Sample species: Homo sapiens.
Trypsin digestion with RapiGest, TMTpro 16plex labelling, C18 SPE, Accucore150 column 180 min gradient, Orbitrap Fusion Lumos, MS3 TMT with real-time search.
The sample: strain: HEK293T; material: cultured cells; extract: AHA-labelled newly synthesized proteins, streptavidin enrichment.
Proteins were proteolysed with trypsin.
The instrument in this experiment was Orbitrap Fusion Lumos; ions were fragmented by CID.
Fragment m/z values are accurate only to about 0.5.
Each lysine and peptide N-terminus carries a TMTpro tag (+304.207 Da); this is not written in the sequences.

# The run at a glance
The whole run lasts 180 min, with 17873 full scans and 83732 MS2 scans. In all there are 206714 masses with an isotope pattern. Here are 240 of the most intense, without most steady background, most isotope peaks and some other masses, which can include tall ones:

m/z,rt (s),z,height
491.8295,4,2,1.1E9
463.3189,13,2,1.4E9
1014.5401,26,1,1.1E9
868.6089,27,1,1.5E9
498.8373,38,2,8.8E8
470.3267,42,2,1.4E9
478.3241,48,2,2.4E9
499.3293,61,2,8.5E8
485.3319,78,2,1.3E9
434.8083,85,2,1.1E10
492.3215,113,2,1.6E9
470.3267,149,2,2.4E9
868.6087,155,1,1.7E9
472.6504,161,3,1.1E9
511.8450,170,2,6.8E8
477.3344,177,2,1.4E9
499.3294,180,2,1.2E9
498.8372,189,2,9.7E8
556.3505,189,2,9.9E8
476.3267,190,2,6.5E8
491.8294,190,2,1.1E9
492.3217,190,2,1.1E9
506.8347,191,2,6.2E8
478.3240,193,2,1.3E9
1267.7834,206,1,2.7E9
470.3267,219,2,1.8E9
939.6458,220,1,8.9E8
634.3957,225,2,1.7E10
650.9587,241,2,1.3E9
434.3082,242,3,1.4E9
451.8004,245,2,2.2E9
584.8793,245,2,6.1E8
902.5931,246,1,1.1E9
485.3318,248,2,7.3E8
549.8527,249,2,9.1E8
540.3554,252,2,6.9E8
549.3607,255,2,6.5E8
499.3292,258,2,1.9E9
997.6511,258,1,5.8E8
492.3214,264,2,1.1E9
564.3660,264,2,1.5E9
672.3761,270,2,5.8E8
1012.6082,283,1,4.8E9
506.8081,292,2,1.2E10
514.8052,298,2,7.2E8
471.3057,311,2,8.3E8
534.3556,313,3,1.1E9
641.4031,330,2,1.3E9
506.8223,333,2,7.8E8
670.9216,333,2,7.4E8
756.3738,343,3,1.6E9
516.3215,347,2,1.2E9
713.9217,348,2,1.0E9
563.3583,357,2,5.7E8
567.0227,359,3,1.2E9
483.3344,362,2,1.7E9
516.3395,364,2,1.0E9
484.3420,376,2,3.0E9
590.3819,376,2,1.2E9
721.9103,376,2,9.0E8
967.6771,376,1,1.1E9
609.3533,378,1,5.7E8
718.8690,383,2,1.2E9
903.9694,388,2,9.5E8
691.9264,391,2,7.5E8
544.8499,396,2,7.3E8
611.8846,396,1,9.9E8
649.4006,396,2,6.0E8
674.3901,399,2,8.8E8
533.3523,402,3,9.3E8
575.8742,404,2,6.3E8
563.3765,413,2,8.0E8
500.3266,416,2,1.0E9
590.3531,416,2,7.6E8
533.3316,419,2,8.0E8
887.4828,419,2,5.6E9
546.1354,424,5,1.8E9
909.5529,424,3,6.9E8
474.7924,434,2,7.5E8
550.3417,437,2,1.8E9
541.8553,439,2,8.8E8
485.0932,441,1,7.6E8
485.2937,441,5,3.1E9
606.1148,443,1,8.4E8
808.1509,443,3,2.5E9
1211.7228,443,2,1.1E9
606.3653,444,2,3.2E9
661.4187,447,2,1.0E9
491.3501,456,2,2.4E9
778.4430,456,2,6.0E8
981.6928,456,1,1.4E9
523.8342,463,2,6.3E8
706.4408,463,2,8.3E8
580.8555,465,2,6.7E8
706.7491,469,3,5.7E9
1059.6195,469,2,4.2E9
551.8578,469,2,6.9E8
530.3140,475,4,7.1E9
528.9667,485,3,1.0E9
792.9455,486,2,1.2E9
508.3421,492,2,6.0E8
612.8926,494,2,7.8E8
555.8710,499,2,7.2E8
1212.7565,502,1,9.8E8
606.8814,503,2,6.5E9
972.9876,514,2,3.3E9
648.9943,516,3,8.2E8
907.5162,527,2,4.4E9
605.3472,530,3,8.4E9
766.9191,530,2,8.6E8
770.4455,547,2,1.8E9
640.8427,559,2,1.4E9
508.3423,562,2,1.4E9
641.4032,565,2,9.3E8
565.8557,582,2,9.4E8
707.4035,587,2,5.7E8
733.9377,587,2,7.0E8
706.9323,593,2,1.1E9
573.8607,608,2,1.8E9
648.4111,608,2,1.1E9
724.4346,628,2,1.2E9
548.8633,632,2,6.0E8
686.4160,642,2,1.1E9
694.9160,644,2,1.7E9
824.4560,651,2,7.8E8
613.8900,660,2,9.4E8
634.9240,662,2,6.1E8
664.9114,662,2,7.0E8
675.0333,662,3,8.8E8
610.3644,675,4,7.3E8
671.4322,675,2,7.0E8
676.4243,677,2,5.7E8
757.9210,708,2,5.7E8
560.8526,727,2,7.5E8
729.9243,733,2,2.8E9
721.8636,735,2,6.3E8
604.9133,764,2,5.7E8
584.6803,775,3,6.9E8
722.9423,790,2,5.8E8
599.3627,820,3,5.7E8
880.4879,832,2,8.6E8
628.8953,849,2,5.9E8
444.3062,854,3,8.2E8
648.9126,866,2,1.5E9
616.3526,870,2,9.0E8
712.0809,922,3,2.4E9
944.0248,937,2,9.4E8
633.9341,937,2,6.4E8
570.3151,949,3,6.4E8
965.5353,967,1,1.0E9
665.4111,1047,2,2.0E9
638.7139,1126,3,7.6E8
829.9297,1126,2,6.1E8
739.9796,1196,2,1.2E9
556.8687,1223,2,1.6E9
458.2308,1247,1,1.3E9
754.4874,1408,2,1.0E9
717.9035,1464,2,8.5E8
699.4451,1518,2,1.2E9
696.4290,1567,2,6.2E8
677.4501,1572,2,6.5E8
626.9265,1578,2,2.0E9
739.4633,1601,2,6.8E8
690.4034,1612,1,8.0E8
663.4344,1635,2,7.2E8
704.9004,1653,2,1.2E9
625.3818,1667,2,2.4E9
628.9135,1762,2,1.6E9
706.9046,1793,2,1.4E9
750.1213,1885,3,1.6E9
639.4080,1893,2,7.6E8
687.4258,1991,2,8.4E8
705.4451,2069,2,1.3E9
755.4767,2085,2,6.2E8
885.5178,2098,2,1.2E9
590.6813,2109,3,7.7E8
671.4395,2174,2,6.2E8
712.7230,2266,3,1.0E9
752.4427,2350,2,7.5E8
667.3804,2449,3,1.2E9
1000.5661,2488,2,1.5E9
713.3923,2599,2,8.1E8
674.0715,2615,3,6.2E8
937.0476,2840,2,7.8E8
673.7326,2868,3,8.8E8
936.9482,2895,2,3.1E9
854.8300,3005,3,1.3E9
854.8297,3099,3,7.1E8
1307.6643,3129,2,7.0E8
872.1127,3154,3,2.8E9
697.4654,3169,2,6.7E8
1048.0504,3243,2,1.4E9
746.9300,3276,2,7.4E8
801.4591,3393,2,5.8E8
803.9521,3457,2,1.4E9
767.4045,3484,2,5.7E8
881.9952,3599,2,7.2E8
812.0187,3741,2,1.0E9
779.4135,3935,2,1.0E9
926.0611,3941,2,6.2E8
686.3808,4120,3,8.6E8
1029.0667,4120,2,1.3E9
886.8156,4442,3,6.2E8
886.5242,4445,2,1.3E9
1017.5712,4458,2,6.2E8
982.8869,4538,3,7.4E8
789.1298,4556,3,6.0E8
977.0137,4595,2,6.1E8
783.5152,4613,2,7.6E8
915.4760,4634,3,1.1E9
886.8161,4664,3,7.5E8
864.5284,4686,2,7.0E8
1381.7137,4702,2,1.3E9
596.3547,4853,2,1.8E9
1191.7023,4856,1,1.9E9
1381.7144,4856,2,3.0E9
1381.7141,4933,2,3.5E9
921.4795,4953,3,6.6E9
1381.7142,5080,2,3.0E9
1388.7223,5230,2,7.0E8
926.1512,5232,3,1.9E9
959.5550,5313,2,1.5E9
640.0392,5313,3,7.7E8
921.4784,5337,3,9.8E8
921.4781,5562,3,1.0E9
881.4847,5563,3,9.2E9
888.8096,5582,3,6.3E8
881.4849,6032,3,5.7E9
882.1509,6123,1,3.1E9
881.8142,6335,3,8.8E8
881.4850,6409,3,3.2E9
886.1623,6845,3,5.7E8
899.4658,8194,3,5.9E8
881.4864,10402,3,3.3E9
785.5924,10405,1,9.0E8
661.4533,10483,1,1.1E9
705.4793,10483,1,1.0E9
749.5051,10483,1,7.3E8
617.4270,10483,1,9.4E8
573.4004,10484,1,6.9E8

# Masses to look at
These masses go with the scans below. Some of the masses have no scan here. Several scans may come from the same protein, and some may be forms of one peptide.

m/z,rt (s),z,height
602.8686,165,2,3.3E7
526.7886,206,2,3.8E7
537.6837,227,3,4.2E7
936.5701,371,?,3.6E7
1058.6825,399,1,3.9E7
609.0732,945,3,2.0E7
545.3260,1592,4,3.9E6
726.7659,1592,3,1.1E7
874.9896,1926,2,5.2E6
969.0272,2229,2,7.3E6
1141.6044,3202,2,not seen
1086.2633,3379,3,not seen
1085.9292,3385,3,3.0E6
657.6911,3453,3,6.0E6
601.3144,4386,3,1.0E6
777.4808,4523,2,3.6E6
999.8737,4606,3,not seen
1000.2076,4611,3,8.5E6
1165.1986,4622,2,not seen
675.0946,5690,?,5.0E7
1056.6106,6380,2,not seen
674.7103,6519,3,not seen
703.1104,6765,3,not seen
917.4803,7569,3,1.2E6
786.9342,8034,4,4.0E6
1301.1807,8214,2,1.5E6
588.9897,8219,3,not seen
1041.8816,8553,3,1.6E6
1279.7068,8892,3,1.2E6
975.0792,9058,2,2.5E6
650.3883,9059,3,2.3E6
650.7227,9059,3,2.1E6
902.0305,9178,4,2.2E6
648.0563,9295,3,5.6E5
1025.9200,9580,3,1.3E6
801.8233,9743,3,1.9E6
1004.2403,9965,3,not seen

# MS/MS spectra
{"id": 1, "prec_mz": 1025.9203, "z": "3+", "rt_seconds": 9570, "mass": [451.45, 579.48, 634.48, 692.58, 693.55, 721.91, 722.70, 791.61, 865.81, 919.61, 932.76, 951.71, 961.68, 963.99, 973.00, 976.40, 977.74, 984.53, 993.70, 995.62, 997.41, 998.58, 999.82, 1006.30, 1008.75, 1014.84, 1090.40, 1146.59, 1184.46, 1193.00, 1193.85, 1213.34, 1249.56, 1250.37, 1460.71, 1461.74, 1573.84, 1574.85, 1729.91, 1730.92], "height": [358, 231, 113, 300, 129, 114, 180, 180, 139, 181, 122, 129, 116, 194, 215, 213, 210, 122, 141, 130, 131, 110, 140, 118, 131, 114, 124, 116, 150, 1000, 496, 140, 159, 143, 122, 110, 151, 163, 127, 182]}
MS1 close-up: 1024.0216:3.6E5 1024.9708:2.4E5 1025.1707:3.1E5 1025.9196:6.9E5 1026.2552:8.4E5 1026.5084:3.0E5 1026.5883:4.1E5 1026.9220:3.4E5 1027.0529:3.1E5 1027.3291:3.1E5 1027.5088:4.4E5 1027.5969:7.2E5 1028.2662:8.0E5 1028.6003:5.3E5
Matched peaks: 451.45: y1+ +K | 579.48: y2+ +Q | 692.58: y3+ +L | 791.61: y4+ +V | 919.61: y5+ +Q | 634.48: b3+ +ISE | 1460.71: b11+ | 1573.84: b12+ +L | 1729.91: b14+ +GV | 865.81: b14++ | 1193.00: b20++ | 1249.56: b21++ +L | 1014.84: y6-H2O+ | 721.91: b11-H2O++ | 693.55: y3+ iso1 | 1461.74: b11+ iso1 | 1574.85: b12+ iso1
Interpretation: ISEPEADVESVLGVSNLLQVLQK [0.90]
Protein: E3 ubiquitin-protein ligase listerin (LTN1, O94822)

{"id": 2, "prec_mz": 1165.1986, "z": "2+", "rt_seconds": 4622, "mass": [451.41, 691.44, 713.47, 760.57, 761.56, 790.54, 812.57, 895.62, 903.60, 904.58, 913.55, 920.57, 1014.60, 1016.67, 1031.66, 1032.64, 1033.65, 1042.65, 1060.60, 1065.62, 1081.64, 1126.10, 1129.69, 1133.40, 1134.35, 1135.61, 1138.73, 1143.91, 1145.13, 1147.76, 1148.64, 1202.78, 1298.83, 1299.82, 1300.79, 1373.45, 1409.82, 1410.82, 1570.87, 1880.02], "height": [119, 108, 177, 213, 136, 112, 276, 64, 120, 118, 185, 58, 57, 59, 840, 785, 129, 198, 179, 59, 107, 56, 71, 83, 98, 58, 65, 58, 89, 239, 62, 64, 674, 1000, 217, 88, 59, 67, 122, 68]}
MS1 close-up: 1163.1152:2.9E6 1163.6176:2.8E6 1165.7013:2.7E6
Matched peaks: 451.41: y1+ +K | 760.57: y4+ +PIV | 1298.83: y10+ | 691.44: b4+ | 790.54: b5+ +V | 903.60: b6+ +L | 1031.66: b7+ +Q | 1409.82: y11-NH3+ | 1014.60: b7-NH3+ | 761.56: y4+ iso1
Interpretation: LTGDVLQPPGTSVPIVK [0.90]
Protein: Sex comb on midleg-like protein 2 (SCML2, Q9UQR0)

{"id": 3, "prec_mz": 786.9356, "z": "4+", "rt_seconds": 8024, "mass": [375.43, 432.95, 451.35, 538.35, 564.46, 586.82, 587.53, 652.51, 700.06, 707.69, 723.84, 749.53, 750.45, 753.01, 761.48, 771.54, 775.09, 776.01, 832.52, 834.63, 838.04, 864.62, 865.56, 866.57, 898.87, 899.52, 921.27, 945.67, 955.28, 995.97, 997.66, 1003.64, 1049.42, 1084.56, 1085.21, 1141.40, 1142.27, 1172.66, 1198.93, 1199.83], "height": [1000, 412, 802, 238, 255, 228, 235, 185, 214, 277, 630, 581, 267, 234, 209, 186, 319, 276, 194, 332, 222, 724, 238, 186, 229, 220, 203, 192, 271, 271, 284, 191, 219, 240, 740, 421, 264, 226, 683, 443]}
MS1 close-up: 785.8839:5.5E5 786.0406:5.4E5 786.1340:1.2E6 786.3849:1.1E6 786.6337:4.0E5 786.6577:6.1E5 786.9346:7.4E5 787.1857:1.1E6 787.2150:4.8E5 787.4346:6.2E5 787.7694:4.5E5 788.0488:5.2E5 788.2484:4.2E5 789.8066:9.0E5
Matched peaks: 451.35: y1+ +K | 538.35: y2+ +S | 652.51: y3+ +N | 749.53: y4+ +P | 375.43: y4++ | 432.95: y5++ +D | 832.52: b5+ | 945.67: b6+ +L | 1172.66: b8+ +QV | 707.69: b10++ +QL | 921.27: b14++ | 1049.42: b16++ +QQ | 1084.56: b17++ +A | 1141.40: b18++ +L | 1198.93: b19++ +D | 864.62: y5+ or b13++ | 750.45: y4+ iso1
Interpretation: VANQDLQVQLDQALQQALDPNSK [0.90]
Protein: Protein Spindly (SPDL1, Q96EA4)

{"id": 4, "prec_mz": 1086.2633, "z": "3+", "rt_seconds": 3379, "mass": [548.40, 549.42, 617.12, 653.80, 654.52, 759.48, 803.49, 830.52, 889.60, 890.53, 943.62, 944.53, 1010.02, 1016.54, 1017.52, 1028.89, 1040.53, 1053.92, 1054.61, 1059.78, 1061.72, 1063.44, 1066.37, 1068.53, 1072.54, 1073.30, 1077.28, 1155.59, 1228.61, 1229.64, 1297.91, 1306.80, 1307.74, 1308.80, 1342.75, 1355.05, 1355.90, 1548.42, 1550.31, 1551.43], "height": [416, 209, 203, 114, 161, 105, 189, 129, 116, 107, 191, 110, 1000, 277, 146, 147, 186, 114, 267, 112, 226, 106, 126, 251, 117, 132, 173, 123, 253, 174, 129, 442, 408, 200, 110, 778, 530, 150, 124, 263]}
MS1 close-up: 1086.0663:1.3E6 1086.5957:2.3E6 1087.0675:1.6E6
Matched peaks: 548.40: y2+ +PK | 1306.80: y6+ | 889.60: b5+ | 1355.05: b19++ | 1307.74: y6+ iso1
Interpretation: LMPENPTYAETAVEVPNKDPK as its M+1 isotope [0.50]
Protein: E3 ubiquitin-protein ligase listerin (LTN1, O94822), if the peptide is right

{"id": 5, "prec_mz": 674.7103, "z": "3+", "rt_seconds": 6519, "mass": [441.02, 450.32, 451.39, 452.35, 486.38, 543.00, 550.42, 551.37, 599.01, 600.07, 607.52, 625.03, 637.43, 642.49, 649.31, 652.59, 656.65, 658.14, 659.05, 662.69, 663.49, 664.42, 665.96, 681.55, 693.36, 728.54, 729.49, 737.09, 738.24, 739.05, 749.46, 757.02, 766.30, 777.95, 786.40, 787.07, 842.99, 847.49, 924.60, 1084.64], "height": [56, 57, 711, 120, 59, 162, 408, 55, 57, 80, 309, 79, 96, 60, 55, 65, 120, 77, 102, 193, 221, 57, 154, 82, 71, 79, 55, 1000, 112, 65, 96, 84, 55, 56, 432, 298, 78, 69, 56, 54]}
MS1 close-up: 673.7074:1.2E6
Matched peaks: 451.39: y1+ +K | 550.42: y2+ +V | 681.55: y3+ +M | 728.54: b3+ +FYL | 486.38: b5++ +EN | 1084.64: b6+ +L | 543.00: b6++ | 607.52: b7++ +E | 737.09: b9++ +QM | 663.49: y3-H2O+ | 662.69: b8-H2O++ | 786.40: b10++ or y10++ | 551.37: y2+ iso1
Interpretation: FYLENLEQMVK [0.99]
Protein: Nucleolar complex protein 3 homolog (NOC3L, Q8WTT2)

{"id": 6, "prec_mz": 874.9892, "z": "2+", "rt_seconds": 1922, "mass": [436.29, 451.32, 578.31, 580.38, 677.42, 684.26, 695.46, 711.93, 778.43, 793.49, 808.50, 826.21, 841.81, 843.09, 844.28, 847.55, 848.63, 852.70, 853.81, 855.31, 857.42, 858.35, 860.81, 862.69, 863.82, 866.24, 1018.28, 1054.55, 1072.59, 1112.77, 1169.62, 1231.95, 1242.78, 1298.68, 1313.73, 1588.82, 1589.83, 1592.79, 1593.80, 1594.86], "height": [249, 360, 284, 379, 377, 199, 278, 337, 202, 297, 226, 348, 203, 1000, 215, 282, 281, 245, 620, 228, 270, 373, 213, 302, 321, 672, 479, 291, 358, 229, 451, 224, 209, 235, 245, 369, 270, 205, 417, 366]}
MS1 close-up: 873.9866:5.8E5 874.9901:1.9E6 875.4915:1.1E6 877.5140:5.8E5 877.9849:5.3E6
Matched peaks: 451.32: y1+ +K | 580.38: y2+ +E | 695.46: y3+ +D | 808.50: y4+ +I | 1072.59: y6+ +TY | 1242.78: y8+ +AV | 1313.73: y9+ +A | 436.29: b1+ +M | 578.31: b3+ +AA | 677.42: b4+ +V | 778.43: b5+ +T | 1054.55: b7+ +YI | 1169.62: b8+ +D | 1298.68: b9+ +E | 866.24: p-H2O++
Interpretation: MAAVTYIDEK [0.99]
Protein: Serine/threonine-protein kinase PLK1 (PLK1, P53350)

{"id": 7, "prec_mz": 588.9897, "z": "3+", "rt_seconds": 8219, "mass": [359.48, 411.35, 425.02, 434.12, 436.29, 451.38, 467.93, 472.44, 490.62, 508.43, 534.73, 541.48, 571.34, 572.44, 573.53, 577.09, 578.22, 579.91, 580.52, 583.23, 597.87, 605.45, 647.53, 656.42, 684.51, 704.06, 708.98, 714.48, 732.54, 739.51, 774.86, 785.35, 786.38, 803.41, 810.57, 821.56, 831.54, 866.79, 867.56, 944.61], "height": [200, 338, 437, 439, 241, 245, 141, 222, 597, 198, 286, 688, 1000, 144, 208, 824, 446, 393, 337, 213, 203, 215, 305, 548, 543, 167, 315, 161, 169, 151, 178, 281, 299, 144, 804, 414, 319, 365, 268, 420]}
Matched peaks: 436.29: y4+ | 583.23: y5+ +F | 785.35: y7+ +DS | 490.62: b6++
Interpretation: FLSTLLDSFSSSR as its M+1 isotope [0.60]
Protein: E3 ubiquitin-protein ligase listerin (LTN1, O94822), if the peptide is right

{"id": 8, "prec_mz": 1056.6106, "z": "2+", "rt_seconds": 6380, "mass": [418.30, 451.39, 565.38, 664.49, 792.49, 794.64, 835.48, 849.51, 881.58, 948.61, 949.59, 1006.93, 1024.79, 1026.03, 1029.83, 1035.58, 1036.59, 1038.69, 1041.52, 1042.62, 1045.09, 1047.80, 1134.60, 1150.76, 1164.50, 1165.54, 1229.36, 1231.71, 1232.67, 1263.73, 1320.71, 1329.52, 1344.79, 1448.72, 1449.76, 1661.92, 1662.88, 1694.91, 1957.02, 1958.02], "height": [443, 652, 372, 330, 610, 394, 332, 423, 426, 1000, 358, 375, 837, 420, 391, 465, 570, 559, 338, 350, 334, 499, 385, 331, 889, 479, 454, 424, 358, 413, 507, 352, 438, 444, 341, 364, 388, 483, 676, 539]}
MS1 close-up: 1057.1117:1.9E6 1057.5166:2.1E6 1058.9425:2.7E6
Matched peaks: 451.39: y1+ +K | 792.49: y4+ +LEV | 1036.59: y6+ +ED | 1150.76: y7+ +N | 1263.73: y8+ +L | 1694.91: y12+ | 418.30: b1+ +L | 849.51: b5+ | 1320.71: b9+ | 1661.92: b12+ +LEV | 1047.80: p-H2O++ | 1662.88: b12+ iso1
Interpretation: LGNLFLNEDLEVK [0.98]
Protein: Serine/threonine-protein kinase PLK1 (PLK1, P53350)

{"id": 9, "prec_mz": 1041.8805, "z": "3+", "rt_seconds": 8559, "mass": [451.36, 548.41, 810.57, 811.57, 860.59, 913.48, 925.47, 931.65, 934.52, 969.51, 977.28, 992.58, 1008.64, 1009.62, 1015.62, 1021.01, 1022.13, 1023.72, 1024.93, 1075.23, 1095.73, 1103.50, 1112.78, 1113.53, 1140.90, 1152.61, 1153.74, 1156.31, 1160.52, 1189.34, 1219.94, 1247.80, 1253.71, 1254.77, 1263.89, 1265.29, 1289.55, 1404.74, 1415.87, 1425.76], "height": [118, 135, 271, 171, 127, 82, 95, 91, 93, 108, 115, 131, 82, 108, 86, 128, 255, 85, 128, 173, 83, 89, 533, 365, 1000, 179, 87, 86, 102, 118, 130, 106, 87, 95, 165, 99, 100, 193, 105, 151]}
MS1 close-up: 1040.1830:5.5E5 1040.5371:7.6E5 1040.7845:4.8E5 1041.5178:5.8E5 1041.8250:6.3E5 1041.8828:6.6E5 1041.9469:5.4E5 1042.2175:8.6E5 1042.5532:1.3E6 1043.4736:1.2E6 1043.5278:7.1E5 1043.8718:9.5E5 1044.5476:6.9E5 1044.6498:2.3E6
Matched peaks: 925.47: y7+ | 860.59: y14++ | 1095.73: y18++ | 934.52: b5+ | 1404.74: b9+ | 1160.52: b7+ or y19++ | 1289.55: b8+ or y21++
Interpretation: ELEEEIIEDPIQELTIEEHLIER [0.90]
Protein: Nucleolar complex protein 3 homolog (NOC3L, Q8WTT2)

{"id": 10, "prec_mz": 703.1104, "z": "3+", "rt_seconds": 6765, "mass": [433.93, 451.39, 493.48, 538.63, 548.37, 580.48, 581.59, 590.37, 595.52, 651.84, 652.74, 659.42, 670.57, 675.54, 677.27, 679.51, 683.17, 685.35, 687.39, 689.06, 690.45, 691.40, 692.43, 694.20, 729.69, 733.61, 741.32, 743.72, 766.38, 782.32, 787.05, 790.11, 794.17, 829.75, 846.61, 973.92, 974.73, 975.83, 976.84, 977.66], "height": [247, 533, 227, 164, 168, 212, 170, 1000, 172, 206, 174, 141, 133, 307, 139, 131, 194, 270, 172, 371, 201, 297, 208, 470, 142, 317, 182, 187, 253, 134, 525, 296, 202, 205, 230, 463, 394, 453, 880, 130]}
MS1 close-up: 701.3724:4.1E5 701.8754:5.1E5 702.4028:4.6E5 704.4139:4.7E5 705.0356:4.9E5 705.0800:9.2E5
Matched peaks: 433.93: b2++ +EK | 595.52: b5++ +PLL | 651.84: b6++ +I | 790.11: b8++ +FE | 846.61: b9++ +I
Interpretation: EKPLLIFEILQR [0.90]
Protein: RNA polymerase II-associated protein 3 (RPAP3, Q9H6T3)

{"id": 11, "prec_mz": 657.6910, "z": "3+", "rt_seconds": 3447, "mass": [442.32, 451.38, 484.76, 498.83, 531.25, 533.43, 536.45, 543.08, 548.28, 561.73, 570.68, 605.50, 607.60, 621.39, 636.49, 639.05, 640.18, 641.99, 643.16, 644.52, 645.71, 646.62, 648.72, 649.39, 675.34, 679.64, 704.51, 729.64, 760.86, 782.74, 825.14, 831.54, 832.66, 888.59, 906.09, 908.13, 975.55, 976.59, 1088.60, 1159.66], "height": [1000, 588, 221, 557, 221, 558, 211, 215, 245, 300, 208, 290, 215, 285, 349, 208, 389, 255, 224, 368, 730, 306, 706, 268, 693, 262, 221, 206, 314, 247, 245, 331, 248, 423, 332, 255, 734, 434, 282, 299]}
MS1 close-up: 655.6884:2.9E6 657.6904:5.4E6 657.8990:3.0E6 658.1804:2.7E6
Matched peaks: 621.39: y5+ | 831.54: y7+ +PL | 888.59: y8+ +G | 975.55: y9+ +S | 1088.60: y10+ +I | 442.32: b1+ +H | 498.83: b6++ | 570.68: b8++ +SG | 976.59: y9+ iso1
Interpretation: HTDPQISGPLADLFR [0.99]
Protein: Sex comb on midleg-like protein 2 (SCML2, Q9UQR0)

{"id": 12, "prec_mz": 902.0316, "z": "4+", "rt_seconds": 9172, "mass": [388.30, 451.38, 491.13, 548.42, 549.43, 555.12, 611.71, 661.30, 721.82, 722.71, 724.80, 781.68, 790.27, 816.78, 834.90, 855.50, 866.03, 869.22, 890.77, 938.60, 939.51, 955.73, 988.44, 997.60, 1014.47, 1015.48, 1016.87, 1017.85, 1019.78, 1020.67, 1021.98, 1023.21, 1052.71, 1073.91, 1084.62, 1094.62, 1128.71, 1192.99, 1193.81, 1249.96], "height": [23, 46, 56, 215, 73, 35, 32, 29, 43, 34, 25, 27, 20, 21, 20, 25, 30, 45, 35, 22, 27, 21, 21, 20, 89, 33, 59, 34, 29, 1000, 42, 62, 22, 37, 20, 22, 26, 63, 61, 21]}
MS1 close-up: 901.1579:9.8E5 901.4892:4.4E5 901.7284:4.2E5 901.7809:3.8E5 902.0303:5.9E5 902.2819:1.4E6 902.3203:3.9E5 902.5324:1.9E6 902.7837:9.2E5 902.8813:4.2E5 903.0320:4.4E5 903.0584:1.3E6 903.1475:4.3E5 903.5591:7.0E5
Matched peaks: 451.38: y1+ +K | 548.42: y2+ +P | 781.68: y8++ | 1016.87: y13++ | 549.43: y2+ iso1
Interpretation: ISEPEADVESVLGVSNLLQVLQKPK [0.90]
Protein: E3 ubiquitin-protein ligase listerin (LTN1, O94822)

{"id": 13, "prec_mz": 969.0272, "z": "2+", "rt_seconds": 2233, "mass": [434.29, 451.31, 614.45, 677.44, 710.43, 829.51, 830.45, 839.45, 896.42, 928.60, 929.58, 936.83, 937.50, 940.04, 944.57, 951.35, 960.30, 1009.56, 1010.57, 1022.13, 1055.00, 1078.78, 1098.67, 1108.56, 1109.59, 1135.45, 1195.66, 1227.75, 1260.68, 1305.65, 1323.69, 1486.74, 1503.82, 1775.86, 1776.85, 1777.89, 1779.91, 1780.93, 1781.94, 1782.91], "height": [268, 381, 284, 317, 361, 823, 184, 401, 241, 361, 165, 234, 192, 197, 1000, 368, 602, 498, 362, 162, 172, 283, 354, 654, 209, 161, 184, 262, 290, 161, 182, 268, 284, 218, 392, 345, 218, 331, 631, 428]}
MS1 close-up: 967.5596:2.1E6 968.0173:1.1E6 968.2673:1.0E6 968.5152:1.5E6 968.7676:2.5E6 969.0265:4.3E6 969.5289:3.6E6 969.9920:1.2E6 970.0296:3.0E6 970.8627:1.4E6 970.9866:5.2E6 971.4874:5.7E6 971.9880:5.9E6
Matched peaks: 451.31: y1+ +K | 614.45: y2+ +Y | 829.51: y4+ +SQ | 928.60: y5+ +V | 1098.67: y7+ +GL | 1227.75: y8+ +E | 1503.82: y10+ +FE | 434.29: b1+ +E | 710.43: b3+ +FE | 839.45: b4+ +E | 896.42: b5+ +G | 1009.56: b6+ +L | 1108.56: b7+ +V | 1195.66: b8+ +S | 1323.69: b9+ +Q | 1486.74: b10+ +Y | 1305.65: b9-H2O+ | 960.30: p-H2O++ | 830.45: y4+ iso1 | 929.58: y5+ iso1 | 1010.57: b6+ iso1 | 1109.59: b7+ iso1
Interpretation: EFEEGLVSQYK [0.99]
Protein: Nucleolar complex protein 3 homolog (NOC3L, Q8WTT2)

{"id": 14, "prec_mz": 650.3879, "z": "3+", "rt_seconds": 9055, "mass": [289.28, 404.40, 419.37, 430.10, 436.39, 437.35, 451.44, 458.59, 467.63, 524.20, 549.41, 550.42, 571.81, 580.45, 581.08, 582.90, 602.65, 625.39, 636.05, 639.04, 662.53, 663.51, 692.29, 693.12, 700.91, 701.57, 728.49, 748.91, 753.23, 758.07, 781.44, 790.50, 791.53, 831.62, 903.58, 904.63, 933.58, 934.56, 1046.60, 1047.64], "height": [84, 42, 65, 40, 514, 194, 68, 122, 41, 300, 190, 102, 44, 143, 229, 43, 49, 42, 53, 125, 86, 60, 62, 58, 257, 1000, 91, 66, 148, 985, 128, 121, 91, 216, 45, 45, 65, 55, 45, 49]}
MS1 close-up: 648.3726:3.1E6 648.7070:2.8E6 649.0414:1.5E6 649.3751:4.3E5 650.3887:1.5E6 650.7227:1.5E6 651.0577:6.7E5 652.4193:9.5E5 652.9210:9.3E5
Matched peaks: 289.28: y2+ +NR | 436.39: y3+ +F | 549.41: y4+ +L | 662.53: y5+ +L | 790.50: y6+ +Q | 903.58: y7+ +L | 581.08: y10++ +SGL | 404.40: b1+ +V | 933.58: b7+ | 1046.60: b8+ +L | 524.20: b8++ | 580.45: b9++ +L | 700.91: b11++ +QL | 419.37: y3-NH3+ | 458.59: b7-H2O++ | 437.35: y3+ iso1
Interpretation: VLGNTSGLLQLLFNR [0.99]
Protein: E3 ubiquitin-protein ligase listerin (LTN1, O94822)

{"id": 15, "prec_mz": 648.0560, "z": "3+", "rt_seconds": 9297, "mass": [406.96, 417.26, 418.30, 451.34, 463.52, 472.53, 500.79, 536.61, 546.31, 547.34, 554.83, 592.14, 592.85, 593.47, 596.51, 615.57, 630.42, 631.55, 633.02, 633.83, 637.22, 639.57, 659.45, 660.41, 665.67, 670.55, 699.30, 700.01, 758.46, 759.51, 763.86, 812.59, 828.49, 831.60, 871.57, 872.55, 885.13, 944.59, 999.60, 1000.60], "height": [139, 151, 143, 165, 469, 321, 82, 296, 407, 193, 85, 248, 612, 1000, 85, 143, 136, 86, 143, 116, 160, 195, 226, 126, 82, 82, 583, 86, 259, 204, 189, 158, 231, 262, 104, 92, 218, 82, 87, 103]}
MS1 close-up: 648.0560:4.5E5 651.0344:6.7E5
Matched peaks: 417.26: y3+ +ELR | 546.31: y4+ +E | 659.45: y5+ +L | 758.46: y6+ +V | 871.57: y7+ +I | 999.60: y8+ +Q | 500.79: y8++ | 472.53: b6++ | 536.61: b7++ +Q | 592.85: b8++ +I | 699.30: b10++ +VL | 547.34: y4+ iso1 | 660.41: y5+ iso1
Interpretation: LPVESIQIVLEELR [0.99]
Protein: Vacuolar protein-sorting-associated protein 25 (VPS25, Q9BRG1)

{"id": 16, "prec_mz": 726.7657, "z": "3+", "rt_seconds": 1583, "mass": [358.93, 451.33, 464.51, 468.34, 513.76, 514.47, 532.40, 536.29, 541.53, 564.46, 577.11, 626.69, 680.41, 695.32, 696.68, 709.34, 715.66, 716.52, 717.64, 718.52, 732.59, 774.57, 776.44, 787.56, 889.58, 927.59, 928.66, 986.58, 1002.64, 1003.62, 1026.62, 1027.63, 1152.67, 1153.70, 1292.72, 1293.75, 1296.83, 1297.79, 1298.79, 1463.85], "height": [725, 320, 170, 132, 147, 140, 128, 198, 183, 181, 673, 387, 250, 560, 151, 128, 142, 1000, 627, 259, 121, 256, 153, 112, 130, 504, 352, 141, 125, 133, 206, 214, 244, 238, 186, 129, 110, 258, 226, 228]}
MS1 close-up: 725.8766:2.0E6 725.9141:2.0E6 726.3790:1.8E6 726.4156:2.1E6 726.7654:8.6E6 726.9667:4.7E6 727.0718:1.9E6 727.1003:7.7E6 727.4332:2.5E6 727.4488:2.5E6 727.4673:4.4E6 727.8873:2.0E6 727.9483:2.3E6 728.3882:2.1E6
Matched peaks: 451.33: y1+ +K | 716.52: y4+ +PPA | 358.93: y4++ | 787.56: y5+ +A | 1026.62: y8+ +PAA | 513.76: y8++ | 626.69: y11++ +PGA | 532.40: b3+ +AGV | 927.59: b8+ | 541.53: b10++ +PG | 1152.67: b11+ +A | 577.11: b11++ | 696.68: b14++ +PAA | 928.66: b8+ iso1
Interpretation: AGVPGVAAPGAPAAAPPAK [0.90]
Protein: Serine/threonine-protein kinase PLK1 (PLK1, P53350)

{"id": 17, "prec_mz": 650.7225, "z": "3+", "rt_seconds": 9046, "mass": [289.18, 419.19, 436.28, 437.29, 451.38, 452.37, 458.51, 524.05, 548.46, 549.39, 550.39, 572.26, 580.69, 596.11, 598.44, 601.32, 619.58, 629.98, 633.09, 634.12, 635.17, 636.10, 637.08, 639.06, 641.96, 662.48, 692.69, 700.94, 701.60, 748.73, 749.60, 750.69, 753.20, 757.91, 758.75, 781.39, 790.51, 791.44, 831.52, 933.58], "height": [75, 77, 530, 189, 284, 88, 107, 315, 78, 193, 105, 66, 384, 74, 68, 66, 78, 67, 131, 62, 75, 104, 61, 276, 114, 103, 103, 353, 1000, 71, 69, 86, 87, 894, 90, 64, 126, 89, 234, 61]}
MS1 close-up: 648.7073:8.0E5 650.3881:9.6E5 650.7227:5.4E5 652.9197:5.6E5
Matched peaks: 289.18: y2+ +NR | 436.28: y3+ +F | 549.39: y4+ +L | 662.48: y5+ +L | 790.51: y6+ +Q | 933.58: b7+ | 524.05: b8++ +L | 580.69: b9++ +L | 700.94: b11++ +QL | 757.91: b12++ +L | 419.19: y3-NH3+ | 458.51: b7-H2O++ | 748.73: b12-H2O++ | 437.29: y3+ iso1
Interpretation: VLGNTSGLLQLLFNR as its M+1 isotope [0.95]
Protein: E3 ubiquitin-protein ligase listerin (LTN1, O94822)

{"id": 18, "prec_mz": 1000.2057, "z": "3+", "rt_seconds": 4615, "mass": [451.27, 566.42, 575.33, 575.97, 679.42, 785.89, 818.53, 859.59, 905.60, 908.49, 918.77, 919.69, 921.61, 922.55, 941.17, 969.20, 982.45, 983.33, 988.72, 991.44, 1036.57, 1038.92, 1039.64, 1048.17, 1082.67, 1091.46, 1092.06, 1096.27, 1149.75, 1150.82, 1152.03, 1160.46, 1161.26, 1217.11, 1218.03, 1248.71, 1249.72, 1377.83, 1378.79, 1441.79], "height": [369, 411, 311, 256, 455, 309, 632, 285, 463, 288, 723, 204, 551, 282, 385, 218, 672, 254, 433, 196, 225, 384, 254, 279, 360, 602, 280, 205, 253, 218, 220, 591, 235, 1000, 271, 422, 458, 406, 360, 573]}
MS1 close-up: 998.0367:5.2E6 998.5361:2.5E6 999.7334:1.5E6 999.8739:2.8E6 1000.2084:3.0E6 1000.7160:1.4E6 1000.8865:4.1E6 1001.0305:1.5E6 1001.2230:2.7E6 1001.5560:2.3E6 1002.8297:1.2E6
Matched peaks: 451.27: y1+ +K | 566.42: y2+ +D | 679.42: y3+ +L | 922.55: y5+ +NQ(deam) | 982.45: y14++ | 575.33: b3+ +AAQ | 908.49: b6+ +YGL | 1036.57: b7+ +Q | 1149.75: b8+ +L | 1248.71: b9+ +V | 1377.83: b10+ +E | 918.77: b14++ | 1038.92: b16++ +LQ | 1096.27: b17++ +N | 1160.46: b18++ +Q(deam) | 1217.11: b19++ +L | 1152.03: b18-H2O++ or b18-NH3++ | 1150.82: b8+ iso1 | 1378.79: b10+ iso1
Interpretation: AAQYGLQLVESQNELQNQ(deam)LDK [0.25]; AAQYGLQLVESQN(deam)ELQNQLDK [0.20]; AAQYGLQLVESQNELQN(deam)QLDK [0.20]; AAQYGLQLVESQ(deam)NELQNQLDK [0.15]
Too few site-determining ions to place the modification firmly.
Protein: Protein Spindly (SPDL1, Q96EA4), if the peptide is right

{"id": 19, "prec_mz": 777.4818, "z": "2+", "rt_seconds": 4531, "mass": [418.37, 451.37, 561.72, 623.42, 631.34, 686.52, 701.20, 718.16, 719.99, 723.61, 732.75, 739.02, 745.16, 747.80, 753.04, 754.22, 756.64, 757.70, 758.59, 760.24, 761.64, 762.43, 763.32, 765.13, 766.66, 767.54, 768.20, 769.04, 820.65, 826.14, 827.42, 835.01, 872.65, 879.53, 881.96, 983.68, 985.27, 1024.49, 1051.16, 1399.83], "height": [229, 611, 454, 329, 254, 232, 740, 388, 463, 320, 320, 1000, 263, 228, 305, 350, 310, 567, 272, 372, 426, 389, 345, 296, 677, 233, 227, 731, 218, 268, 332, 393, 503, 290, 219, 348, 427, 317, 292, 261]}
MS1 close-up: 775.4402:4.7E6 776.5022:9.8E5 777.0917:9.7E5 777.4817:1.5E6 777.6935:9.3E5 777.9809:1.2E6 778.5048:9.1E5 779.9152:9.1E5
Matched peaks: 451.37: y1+ +K | 418.37: b1+ +L | 768.20: p-H2O++
Interpretation: LLAMLEQK [0.45]
Protein: Protein Spindly (SPDL1, Q96EA4), if the peptide is right

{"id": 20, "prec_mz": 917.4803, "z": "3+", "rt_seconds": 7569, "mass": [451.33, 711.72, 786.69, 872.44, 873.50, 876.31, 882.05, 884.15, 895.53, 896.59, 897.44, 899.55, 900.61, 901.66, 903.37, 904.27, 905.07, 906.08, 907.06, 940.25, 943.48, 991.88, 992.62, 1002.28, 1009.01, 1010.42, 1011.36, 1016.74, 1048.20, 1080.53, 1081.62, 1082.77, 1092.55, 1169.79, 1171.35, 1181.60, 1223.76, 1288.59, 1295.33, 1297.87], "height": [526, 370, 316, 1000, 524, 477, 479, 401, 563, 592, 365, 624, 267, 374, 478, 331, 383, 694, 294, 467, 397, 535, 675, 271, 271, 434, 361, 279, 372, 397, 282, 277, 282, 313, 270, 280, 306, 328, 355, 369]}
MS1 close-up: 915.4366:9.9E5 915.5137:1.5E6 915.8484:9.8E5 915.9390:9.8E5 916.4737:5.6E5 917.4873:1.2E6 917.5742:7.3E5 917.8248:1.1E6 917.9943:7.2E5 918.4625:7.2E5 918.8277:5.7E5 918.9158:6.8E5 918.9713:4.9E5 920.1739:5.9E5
Matched peaks: 872.44: y8+ | 943.48: y9+ +A | 1080.53: y10+ +H | 1181.60: y11+ +T | 1223.76: b8+ | 940.25: b14++ | 1288.59: b21++ | 873.50: y8+ iso1 | 1081.62: y10+ iso1
Interpretation: VFTTQ(deam)ELVQAFTHAPATLEADR [0.75]
Protein: Activator of 90 kDa heat shock protein ATPase homolog 1 (AHSA1, O95433), if the peptide is right

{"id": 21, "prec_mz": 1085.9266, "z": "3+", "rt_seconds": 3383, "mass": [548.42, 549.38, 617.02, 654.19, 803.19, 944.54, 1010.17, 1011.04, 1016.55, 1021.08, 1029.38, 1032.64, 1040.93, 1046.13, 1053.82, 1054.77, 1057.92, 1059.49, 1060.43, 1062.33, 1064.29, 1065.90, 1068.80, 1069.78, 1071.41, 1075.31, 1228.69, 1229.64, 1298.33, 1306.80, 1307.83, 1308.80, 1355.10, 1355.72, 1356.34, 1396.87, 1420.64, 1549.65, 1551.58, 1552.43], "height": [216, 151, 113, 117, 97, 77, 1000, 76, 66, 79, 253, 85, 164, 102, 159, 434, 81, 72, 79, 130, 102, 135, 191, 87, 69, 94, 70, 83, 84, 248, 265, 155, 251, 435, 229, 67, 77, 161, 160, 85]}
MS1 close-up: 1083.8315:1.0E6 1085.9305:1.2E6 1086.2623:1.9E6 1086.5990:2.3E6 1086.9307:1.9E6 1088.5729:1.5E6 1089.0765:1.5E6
Matched peaks: 548.42: y2+ +PK | 1306.80: y6+ | 654.19: y6++ | 1551.58: b11+ | 1355.10: b19++ | 803.19: b12-H2O++ | 1059.49: a7+ | 1552.43: b11+ iso1
Interpretation: LMPENPTYAETAVEVPNKDPK [0.60]
Protein: E3 ubiquitin-protein ligase listerin (LTN1, O94822), if the peptide is right

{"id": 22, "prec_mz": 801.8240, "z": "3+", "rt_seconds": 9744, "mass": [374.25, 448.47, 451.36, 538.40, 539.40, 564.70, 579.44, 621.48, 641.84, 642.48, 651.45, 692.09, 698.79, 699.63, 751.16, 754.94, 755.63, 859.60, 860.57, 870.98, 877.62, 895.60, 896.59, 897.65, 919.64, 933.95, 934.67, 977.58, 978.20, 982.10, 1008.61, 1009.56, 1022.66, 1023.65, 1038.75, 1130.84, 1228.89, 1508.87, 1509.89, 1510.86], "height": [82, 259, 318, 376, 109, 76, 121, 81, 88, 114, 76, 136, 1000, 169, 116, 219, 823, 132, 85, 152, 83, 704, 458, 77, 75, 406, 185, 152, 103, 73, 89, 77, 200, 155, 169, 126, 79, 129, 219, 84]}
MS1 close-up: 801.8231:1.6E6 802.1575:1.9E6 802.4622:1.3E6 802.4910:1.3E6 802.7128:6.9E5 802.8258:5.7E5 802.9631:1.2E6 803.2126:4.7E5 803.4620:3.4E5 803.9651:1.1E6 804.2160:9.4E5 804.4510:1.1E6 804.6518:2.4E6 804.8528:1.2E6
Matched peaks: 451.36: y1+ +K | 538.40: y2+ +S | 651.45: y3+ +I | 895.60: y5+ +PF | 448.47: y5++ | 1008.61: y6+ +L | 859.60: b6+ | 1022.66: b7+ +Y | 641.84: b9++ +PY | 698.79: b10++ +L | 1508.87: b11+ +L | 754.94: b11++ | 933.95: b14++ +PFI | 539.40: y2+ iso1 | 860.57: b6+ iso1 | 896.59: y5+ iso1 | 1023.65: b7+ iso1
Interpretation: GLATVIYPYLLPFISK [0.99]
Protein: E3 ubiquitin-protein ligase listerin (LTN1, O94822)

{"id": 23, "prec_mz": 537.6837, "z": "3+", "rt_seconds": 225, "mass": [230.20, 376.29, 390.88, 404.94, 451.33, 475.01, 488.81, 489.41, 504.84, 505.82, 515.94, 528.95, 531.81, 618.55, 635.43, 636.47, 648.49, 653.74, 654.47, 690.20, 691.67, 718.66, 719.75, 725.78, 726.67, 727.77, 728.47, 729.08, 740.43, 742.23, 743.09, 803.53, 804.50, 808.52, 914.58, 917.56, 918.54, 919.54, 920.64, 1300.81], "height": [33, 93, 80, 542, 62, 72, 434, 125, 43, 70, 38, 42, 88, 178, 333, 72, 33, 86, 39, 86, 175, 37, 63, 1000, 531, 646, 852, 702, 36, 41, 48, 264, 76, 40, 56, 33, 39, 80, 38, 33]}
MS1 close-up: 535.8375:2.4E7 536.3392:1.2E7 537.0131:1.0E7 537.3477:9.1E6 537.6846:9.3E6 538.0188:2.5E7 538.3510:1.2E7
Matched peaks: 451.33: y1+ +K | 635.43: y3+ +PS | 803.53: y5+ +PA | 618.55: y6++ +K | 376.29: b1+ +A | 808.52: b2+ +K | 404.94: b2++ | 488.81: b4++ +PA | 531.81: p-H2O+++ | 636.47: y3+ iso1 | 804.50: y5+ iso1
Interpretation: AKPAPSK [0.95]
Protein: Activator of 90 kDa heat shock protein ATPase homolog 1 (AHSA1, O95433)

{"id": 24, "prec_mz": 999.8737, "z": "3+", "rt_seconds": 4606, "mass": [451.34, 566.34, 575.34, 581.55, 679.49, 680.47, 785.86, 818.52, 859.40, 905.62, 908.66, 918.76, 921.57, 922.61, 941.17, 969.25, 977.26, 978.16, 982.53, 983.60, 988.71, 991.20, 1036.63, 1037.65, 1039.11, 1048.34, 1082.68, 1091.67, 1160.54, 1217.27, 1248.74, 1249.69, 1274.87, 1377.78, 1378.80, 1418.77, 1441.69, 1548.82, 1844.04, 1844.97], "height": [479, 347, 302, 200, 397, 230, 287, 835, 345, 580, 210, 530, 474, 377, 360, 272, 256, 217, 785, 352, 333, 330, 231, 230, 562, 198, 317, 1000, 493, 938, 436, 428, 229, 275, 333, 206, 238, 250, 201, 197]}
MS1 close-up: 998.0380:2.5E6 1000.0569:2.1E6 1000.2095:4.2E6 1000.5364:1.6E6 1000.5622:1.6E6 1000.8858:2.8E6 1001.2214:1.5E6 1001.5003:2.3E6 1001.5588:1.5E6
Matched peaks: 451.34: y1+ +K | 566.34: y2+ +D | 679.49: y3+ +L | 921.57: y5+ +NQ | 575.34: b3+ +AAQ | 908.66: b6+ +YGL | 1036.63: b7+ +Q | 1248.74: b9+ +LV | 1377.78: b10+ +E | 918.76: b14++ | 1039.11: b16++ +LQ | 1160.54: b18++ +NQ | 680.47: y3+ iso1 | 1249.69: b9+ iso1
Interpretation: AAQYGLQLVESQNELQNQLDK [0.98]
Protein: Protein Spindly (SPDL1, Q96EA4)

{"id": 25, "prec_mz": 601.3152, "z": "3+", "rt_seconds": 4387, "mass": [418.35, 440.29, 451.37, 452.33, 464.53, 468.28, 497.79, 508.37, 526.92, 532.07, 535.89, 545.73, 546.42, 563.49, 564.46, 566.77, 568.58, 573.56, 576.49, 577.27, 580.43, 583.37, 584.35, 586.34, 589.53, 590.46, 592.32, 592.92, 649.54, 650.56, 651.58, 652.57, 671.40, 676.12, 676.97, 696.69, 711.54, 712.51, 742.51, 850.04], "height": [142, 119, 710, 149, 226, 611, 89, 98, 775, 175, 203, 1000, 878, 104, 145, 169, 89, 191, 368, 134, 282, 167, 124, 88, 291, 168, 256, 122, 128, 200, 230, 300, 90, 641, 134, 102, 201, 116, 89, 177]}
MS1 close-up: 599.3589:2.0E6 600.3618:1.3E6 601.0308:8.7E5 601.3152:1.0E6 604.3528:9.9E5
Matched peaks: 451.37: y1+ +K | 580.43: y2+ +E | 651.58: y3+ +A | 464.53: y5++ +EM(ox) | 545.73: y6++ +Y | 676.12: y8++ +IF | 576.49: b6++
Interpretation: M(ox)IFYEM(ox)AEK [0.99]
Protein: NUT family member 2A (NUTM2A, Q8IVF1) (or a close relative)

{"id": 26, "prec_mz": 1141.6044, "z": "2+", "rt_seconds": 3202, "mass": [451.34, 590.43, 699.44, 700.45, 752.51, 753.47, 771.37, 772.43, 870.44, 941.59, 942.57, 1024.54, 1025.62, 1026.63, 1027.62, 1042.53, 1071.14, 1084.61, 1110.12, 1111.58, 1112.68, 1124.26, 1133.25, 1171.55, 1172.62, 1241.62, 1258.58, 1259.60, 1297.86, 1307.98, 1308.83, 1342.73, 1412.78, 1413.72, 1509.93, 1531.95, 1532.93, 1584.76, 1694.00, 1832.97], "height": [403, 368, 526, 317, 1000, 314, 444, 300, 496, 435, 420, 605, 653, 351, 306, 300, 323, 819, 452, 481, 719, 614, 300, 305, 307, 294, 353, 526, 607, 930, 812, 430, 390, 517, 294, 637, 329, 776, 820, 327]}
Matched peaks: 451.34: y1+ +K | 699.44: y3+ +FT | 1024.54: y6+ +PLD | 1111.58: y7+ +S | 1412.78: y10+ +ATE | 771.37: b4+ | 870.44: b5+ +V | 941.59: b6+ +A | 1042.53: b7+ +T | 1171.55: b8+ +E | 1258.58: b9+ +S | 1241.62: b9-NH3+
Interpretation: YSSEVATESPLDFTK [0.99]
Protein: Nucleolar complex protein 3 homolog (NOC3L, Q8WTT2)

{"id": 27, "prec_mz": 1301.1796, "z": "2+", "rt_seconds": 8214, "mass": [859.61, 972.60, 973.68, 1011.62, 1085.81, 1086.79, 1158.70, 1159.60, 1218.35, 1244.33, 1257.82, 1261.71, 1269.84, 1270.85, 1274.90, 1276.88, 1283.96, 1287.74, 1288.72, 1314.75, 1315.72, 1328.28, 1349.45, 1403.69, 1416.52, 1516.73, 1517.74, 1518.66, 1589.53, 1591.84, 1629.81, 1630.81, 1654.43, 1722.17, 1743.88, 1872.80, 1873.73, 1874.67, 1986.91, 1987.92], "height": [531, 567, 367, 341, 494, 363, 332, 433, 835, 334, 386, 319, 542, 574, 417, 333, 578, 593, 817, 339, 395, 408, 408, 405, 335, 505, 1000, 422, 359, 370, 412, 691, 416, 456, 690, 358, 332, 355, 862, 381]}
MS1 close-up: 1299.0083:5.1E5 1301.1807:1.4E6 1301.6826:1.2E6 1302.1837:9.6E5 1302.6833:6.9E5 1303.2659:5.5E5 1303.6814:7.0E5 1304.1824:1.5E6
Matched peaks: 1011.62: y9+ | 1158.70: y10+ +F | 1287.74: y11+ +E | 1516.73: y13+ +ND | 1629.81: y14+ +L | 859.61: b5+ | 972.60: b6+ +L | 1085.81: b7+ +L | 1314.75: b9+ +ND | 973.68: b6+ iso1 | 1086.79: b7+ iso1
Interpretation: PTINELLNDEFFTSGYIPAR [0.90]
Protein: Serine/threonine-protein kinase PLK1 (PLK1, P53350)

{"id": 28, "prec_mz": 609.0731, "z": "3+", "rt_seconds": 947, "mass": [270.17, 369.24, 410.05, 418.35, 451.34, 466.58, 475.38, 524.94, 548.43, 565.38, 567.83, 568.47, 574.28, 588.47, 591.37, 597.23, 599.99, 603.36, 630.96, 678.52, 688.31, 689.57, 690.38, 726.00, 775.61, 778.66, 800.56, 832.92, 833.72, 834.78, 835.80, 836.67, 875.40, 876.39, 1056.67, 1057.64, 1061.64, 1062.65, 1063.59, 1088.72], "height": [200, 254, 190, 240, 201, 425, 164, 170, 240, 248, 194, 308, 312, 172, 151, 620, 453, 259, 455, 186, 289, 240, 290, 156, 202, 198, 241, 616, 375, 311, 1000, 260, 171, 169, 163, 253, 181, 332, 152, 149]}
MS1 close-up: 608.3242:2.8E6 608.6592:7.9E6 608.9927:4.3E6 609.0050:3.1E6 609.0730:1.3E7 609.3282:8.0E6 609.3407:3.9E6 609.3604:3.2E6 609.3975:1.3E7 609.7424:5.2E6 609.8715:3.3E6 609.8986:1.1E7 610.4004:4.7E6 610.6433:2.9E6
Matched peaks: 451.34: y1+ +K | 565.38: y2+ +N | 678.52: y3+ +L | 1088.72: y7+ | 369.24: b1++ +K | 524.94: b4++ +PLT | 574.28: b5++ +V | 630.96: b6++ +L | 688.31: b7++ +N | 548.43: y2-NH3+ | 603.36: p-H2O+++
Interpretation: KPLTVLNK [0.99]
Protein: Serine/threonine-protein kinase PLK1 (PLK1, P53350)

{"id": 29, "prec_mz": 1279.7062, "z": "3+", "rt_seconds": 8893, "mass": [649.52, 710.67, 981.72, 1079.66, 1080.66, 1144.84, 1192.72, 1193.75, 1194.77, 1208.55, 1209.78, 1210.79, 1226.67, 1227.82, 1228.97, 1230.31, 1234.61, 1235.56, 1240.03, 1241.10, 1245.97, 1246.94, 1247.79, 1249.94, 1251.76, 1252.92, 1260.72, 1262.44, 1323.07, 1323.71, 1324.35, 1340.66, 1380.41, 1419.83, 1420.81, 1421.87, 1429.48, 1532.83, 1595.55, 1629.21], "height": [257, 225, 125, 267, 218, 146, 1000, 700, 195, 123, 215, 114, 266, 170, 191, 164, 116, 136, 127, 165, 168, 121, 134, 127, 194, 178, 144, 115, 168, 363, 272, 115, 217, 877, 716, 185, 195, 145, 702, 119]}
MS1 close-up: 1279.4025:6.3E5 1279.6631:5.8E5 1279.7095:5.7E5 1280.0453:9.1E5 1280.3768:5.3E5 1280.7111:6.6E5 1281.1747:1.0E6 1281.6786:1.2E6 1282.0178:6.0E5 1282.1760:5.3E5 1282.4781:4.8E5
Matched peaks: 649.52: y3+ +PTK | 981.72: y6+ +FNA | 1080.66: y7+ +V | 1194.77: y8+ +N | 1251.76: y9+ +G | 1419.83: y11+ +PA | 710.67: y11++ | 1532.83: y12+ +L | 1323.71: y25++ | 1429.48: y27++ +VI | 1079.66: b8+ | 1192.72: b9+ +I | 1209.78: b23++ | 1193.75: b9+ iso1 | 1252.92: y9+ iso1 | 1420.81: y11+ iso1
Interpretation: DVGFGSLVIPGGSVASNLATSALPAGNVFNAPTK [0.90]
Protein: SR-related and CTD-associated factor 8 (SCAF8, Q9UPN6)

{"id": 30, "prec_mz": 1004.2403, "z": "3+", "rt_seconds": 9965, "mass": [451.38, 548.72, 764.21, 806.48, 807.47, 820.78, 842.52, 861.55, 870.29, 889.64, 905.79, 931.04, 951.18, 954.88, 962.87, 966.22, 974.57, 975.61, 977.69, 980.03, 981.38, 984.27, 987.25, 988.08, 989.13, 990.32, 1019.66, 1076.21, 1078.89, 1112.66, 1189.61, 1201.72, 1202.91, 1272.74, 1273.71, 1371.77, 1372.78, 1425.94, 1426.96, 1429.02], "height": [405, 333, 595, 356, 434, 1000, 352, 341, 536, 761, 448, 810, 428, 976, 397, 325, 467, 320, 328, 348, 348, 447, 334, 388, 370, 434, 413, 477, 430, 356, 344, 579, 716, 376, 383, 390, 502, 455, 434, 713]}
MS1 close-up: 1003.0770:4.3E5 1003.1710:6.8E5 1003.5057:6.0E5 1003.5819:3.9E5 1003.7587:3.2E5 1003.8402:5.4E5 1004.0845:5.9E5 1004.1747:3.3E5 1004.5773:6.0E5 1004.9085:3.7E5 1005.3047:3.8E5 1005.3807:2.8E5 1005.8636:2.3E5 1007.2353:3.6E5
Matched peaks: 861.55: y8+ | 974.57: y9+ +L | 1201.72: y11+ +NL | 1272.74: y12+ +A | 1371.77: y13+ +V | 764.21: b8++ | 870.29: b10++ +IV | 905.79: b11++ +A | 962.87: b12++ +N | 1189.61: b16++ | 806.48: a2+ | 975.61: y9+ iso1
Interpretation: KPFDAMNNIVANLLLNLTSSAR [0.90]
Protein: Tubulin epsilon chain (TUBE1, Q9UJT0)

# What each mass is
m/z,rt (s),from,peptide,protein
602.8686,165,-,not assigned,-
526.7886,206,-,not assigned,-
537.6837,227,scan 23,AKPAPSK,AHSA1
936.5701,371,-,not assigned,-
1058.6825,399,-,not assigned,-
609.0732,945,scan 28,KPLTVLNK,PLK1
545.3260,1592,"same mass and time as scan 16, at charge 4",AGVPGVAAPGAPAAAPPAK,PLK1
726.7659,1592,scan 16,AGVPGVAAPGAPAAAPPAK,PLK1
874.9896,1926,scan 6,MAAVTYIDEK,PLK1
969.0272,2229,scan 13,EFEEGLVSQYK,NOC3L
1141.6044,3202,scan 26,YSSEVATESPLDFTK,NOC3L
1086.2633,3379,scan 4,LMPENPTYAETAVEVPNKDPK as its M+1 isotope (uncertain),"LTN1, if the peptide is right"
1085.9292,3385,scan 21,LMPENPTYAETAVEVPNKDPK (uncertain),"LTN1, if the peptide is right"
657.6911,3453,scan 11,HTDPQISGPLADLFR,SCML2
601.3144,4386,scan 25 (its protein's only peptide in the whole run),M(ox)IFYEM(ox)AEK,NUTM2A (or a close relative) (rests on one peptide)
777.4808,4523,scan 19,LLAMLEQK (only a guess),"SPDL1, if the peptide is right"
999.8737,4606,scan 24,AAQYGLQLVESQNELQNQLDK,SPDL1
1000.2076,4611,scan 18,AAQYGLQLVESQNELQNQ(deam)LDK (only a guess),"SPDL1, if the peptide is right"
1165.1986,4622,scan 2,LTGDVLQPPGTSVPIVK,SCML2
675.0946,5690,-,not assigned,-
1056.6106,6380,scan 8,LGNLFLNEDLEVK,PLK1
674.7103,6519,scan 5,FYLENLEQMVK,NOC3L
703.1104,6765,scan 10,EKPLLIFEILQR,RPAP3
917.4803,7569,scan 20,VFTTQ(deam)ELVQAFTHAPATLEADR (uncertain),"AHSA1, if the peptide is right"
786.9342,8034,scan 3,VANQDLQVQLDQALQQALDPNSK,SPDL1
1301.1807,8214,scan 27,PTINELLNDEFFTSGYIPAR,PLK1
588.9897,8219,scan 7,FLSTLLDSFSSSR as its M+1 isotope (uncertain),"LTN1, if the peptide is right"
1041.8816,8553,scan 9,ELEEEIIEDPIQELTIEEHLIER,NOC3L
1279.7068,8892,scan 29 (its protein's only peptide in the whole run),DVGFGSLVIPGGSVASNLATSALPAGNVFNAPTK,SCAF8 (rests on one peptide)
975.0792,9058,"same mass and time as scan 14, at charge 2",VLGNTSGLLQLLFNR,LTN1
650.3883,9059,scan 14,VLGNTSGLLQLLFNR,LTN1
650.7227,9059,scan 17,VLGNTSGLLQLLFNR as its M+1 isotope,LTN1
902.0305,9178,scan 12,ISEPEADVESVLGVSNLLQVLQKPK,LTN1
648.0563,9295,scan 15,LPVESIQIVLEELR,VPS25
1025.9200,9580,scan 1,ISEPEADVESVLGVSNLLQVLQK,LTN1
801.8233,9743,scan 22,GLATVIYPYLLPFISK,LTN1
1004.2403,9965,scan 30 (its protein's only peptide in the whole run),KPFDAMNNIVANLLLNLTSSAR,TUBE1 (rests on one peptide)

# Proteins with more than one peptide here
- Scans 1, 12, 14, 17 and 22: 4 peptides of E3 ubiquitin-protein ligase listerin (LTN1, O94822). These scans cover residues 354-369, 502-526 and 1066-1080 of its 1766 residues. Scans 4, 7 and 21 may belong here too.
- Scans 2 and 11: 2 peptides of Sex comb on midleg-like protein 2 (SCML2, Q9UQR0). These scans cover residues 232-248 and 642-656 of its 700 residues.
- Scans 3 and 24: 2 peptides of Protein Spindly (SPDL1, Q96EA4). These scans cover residues 23-43 and 231-253 of its 605 residues. Scans 18 and 19 may belong here too.
- Scans 5, 9, 13 and 26: 4 peptides of Nucleolar complex protein 3 homolog (NOC3L, Q8WTT2). These scans cover residues 185-207, 296-317 and 779-793 of its 800 residues.
- Scans 6, 8, 16, 27 and 28: 5 peptides of Serine/threonine-protein kinase PLK1 (PLK1, P53350). These scans cover residues 20-38, 179-191, 294-313, 338-345 and 547-556 of its 603 residues.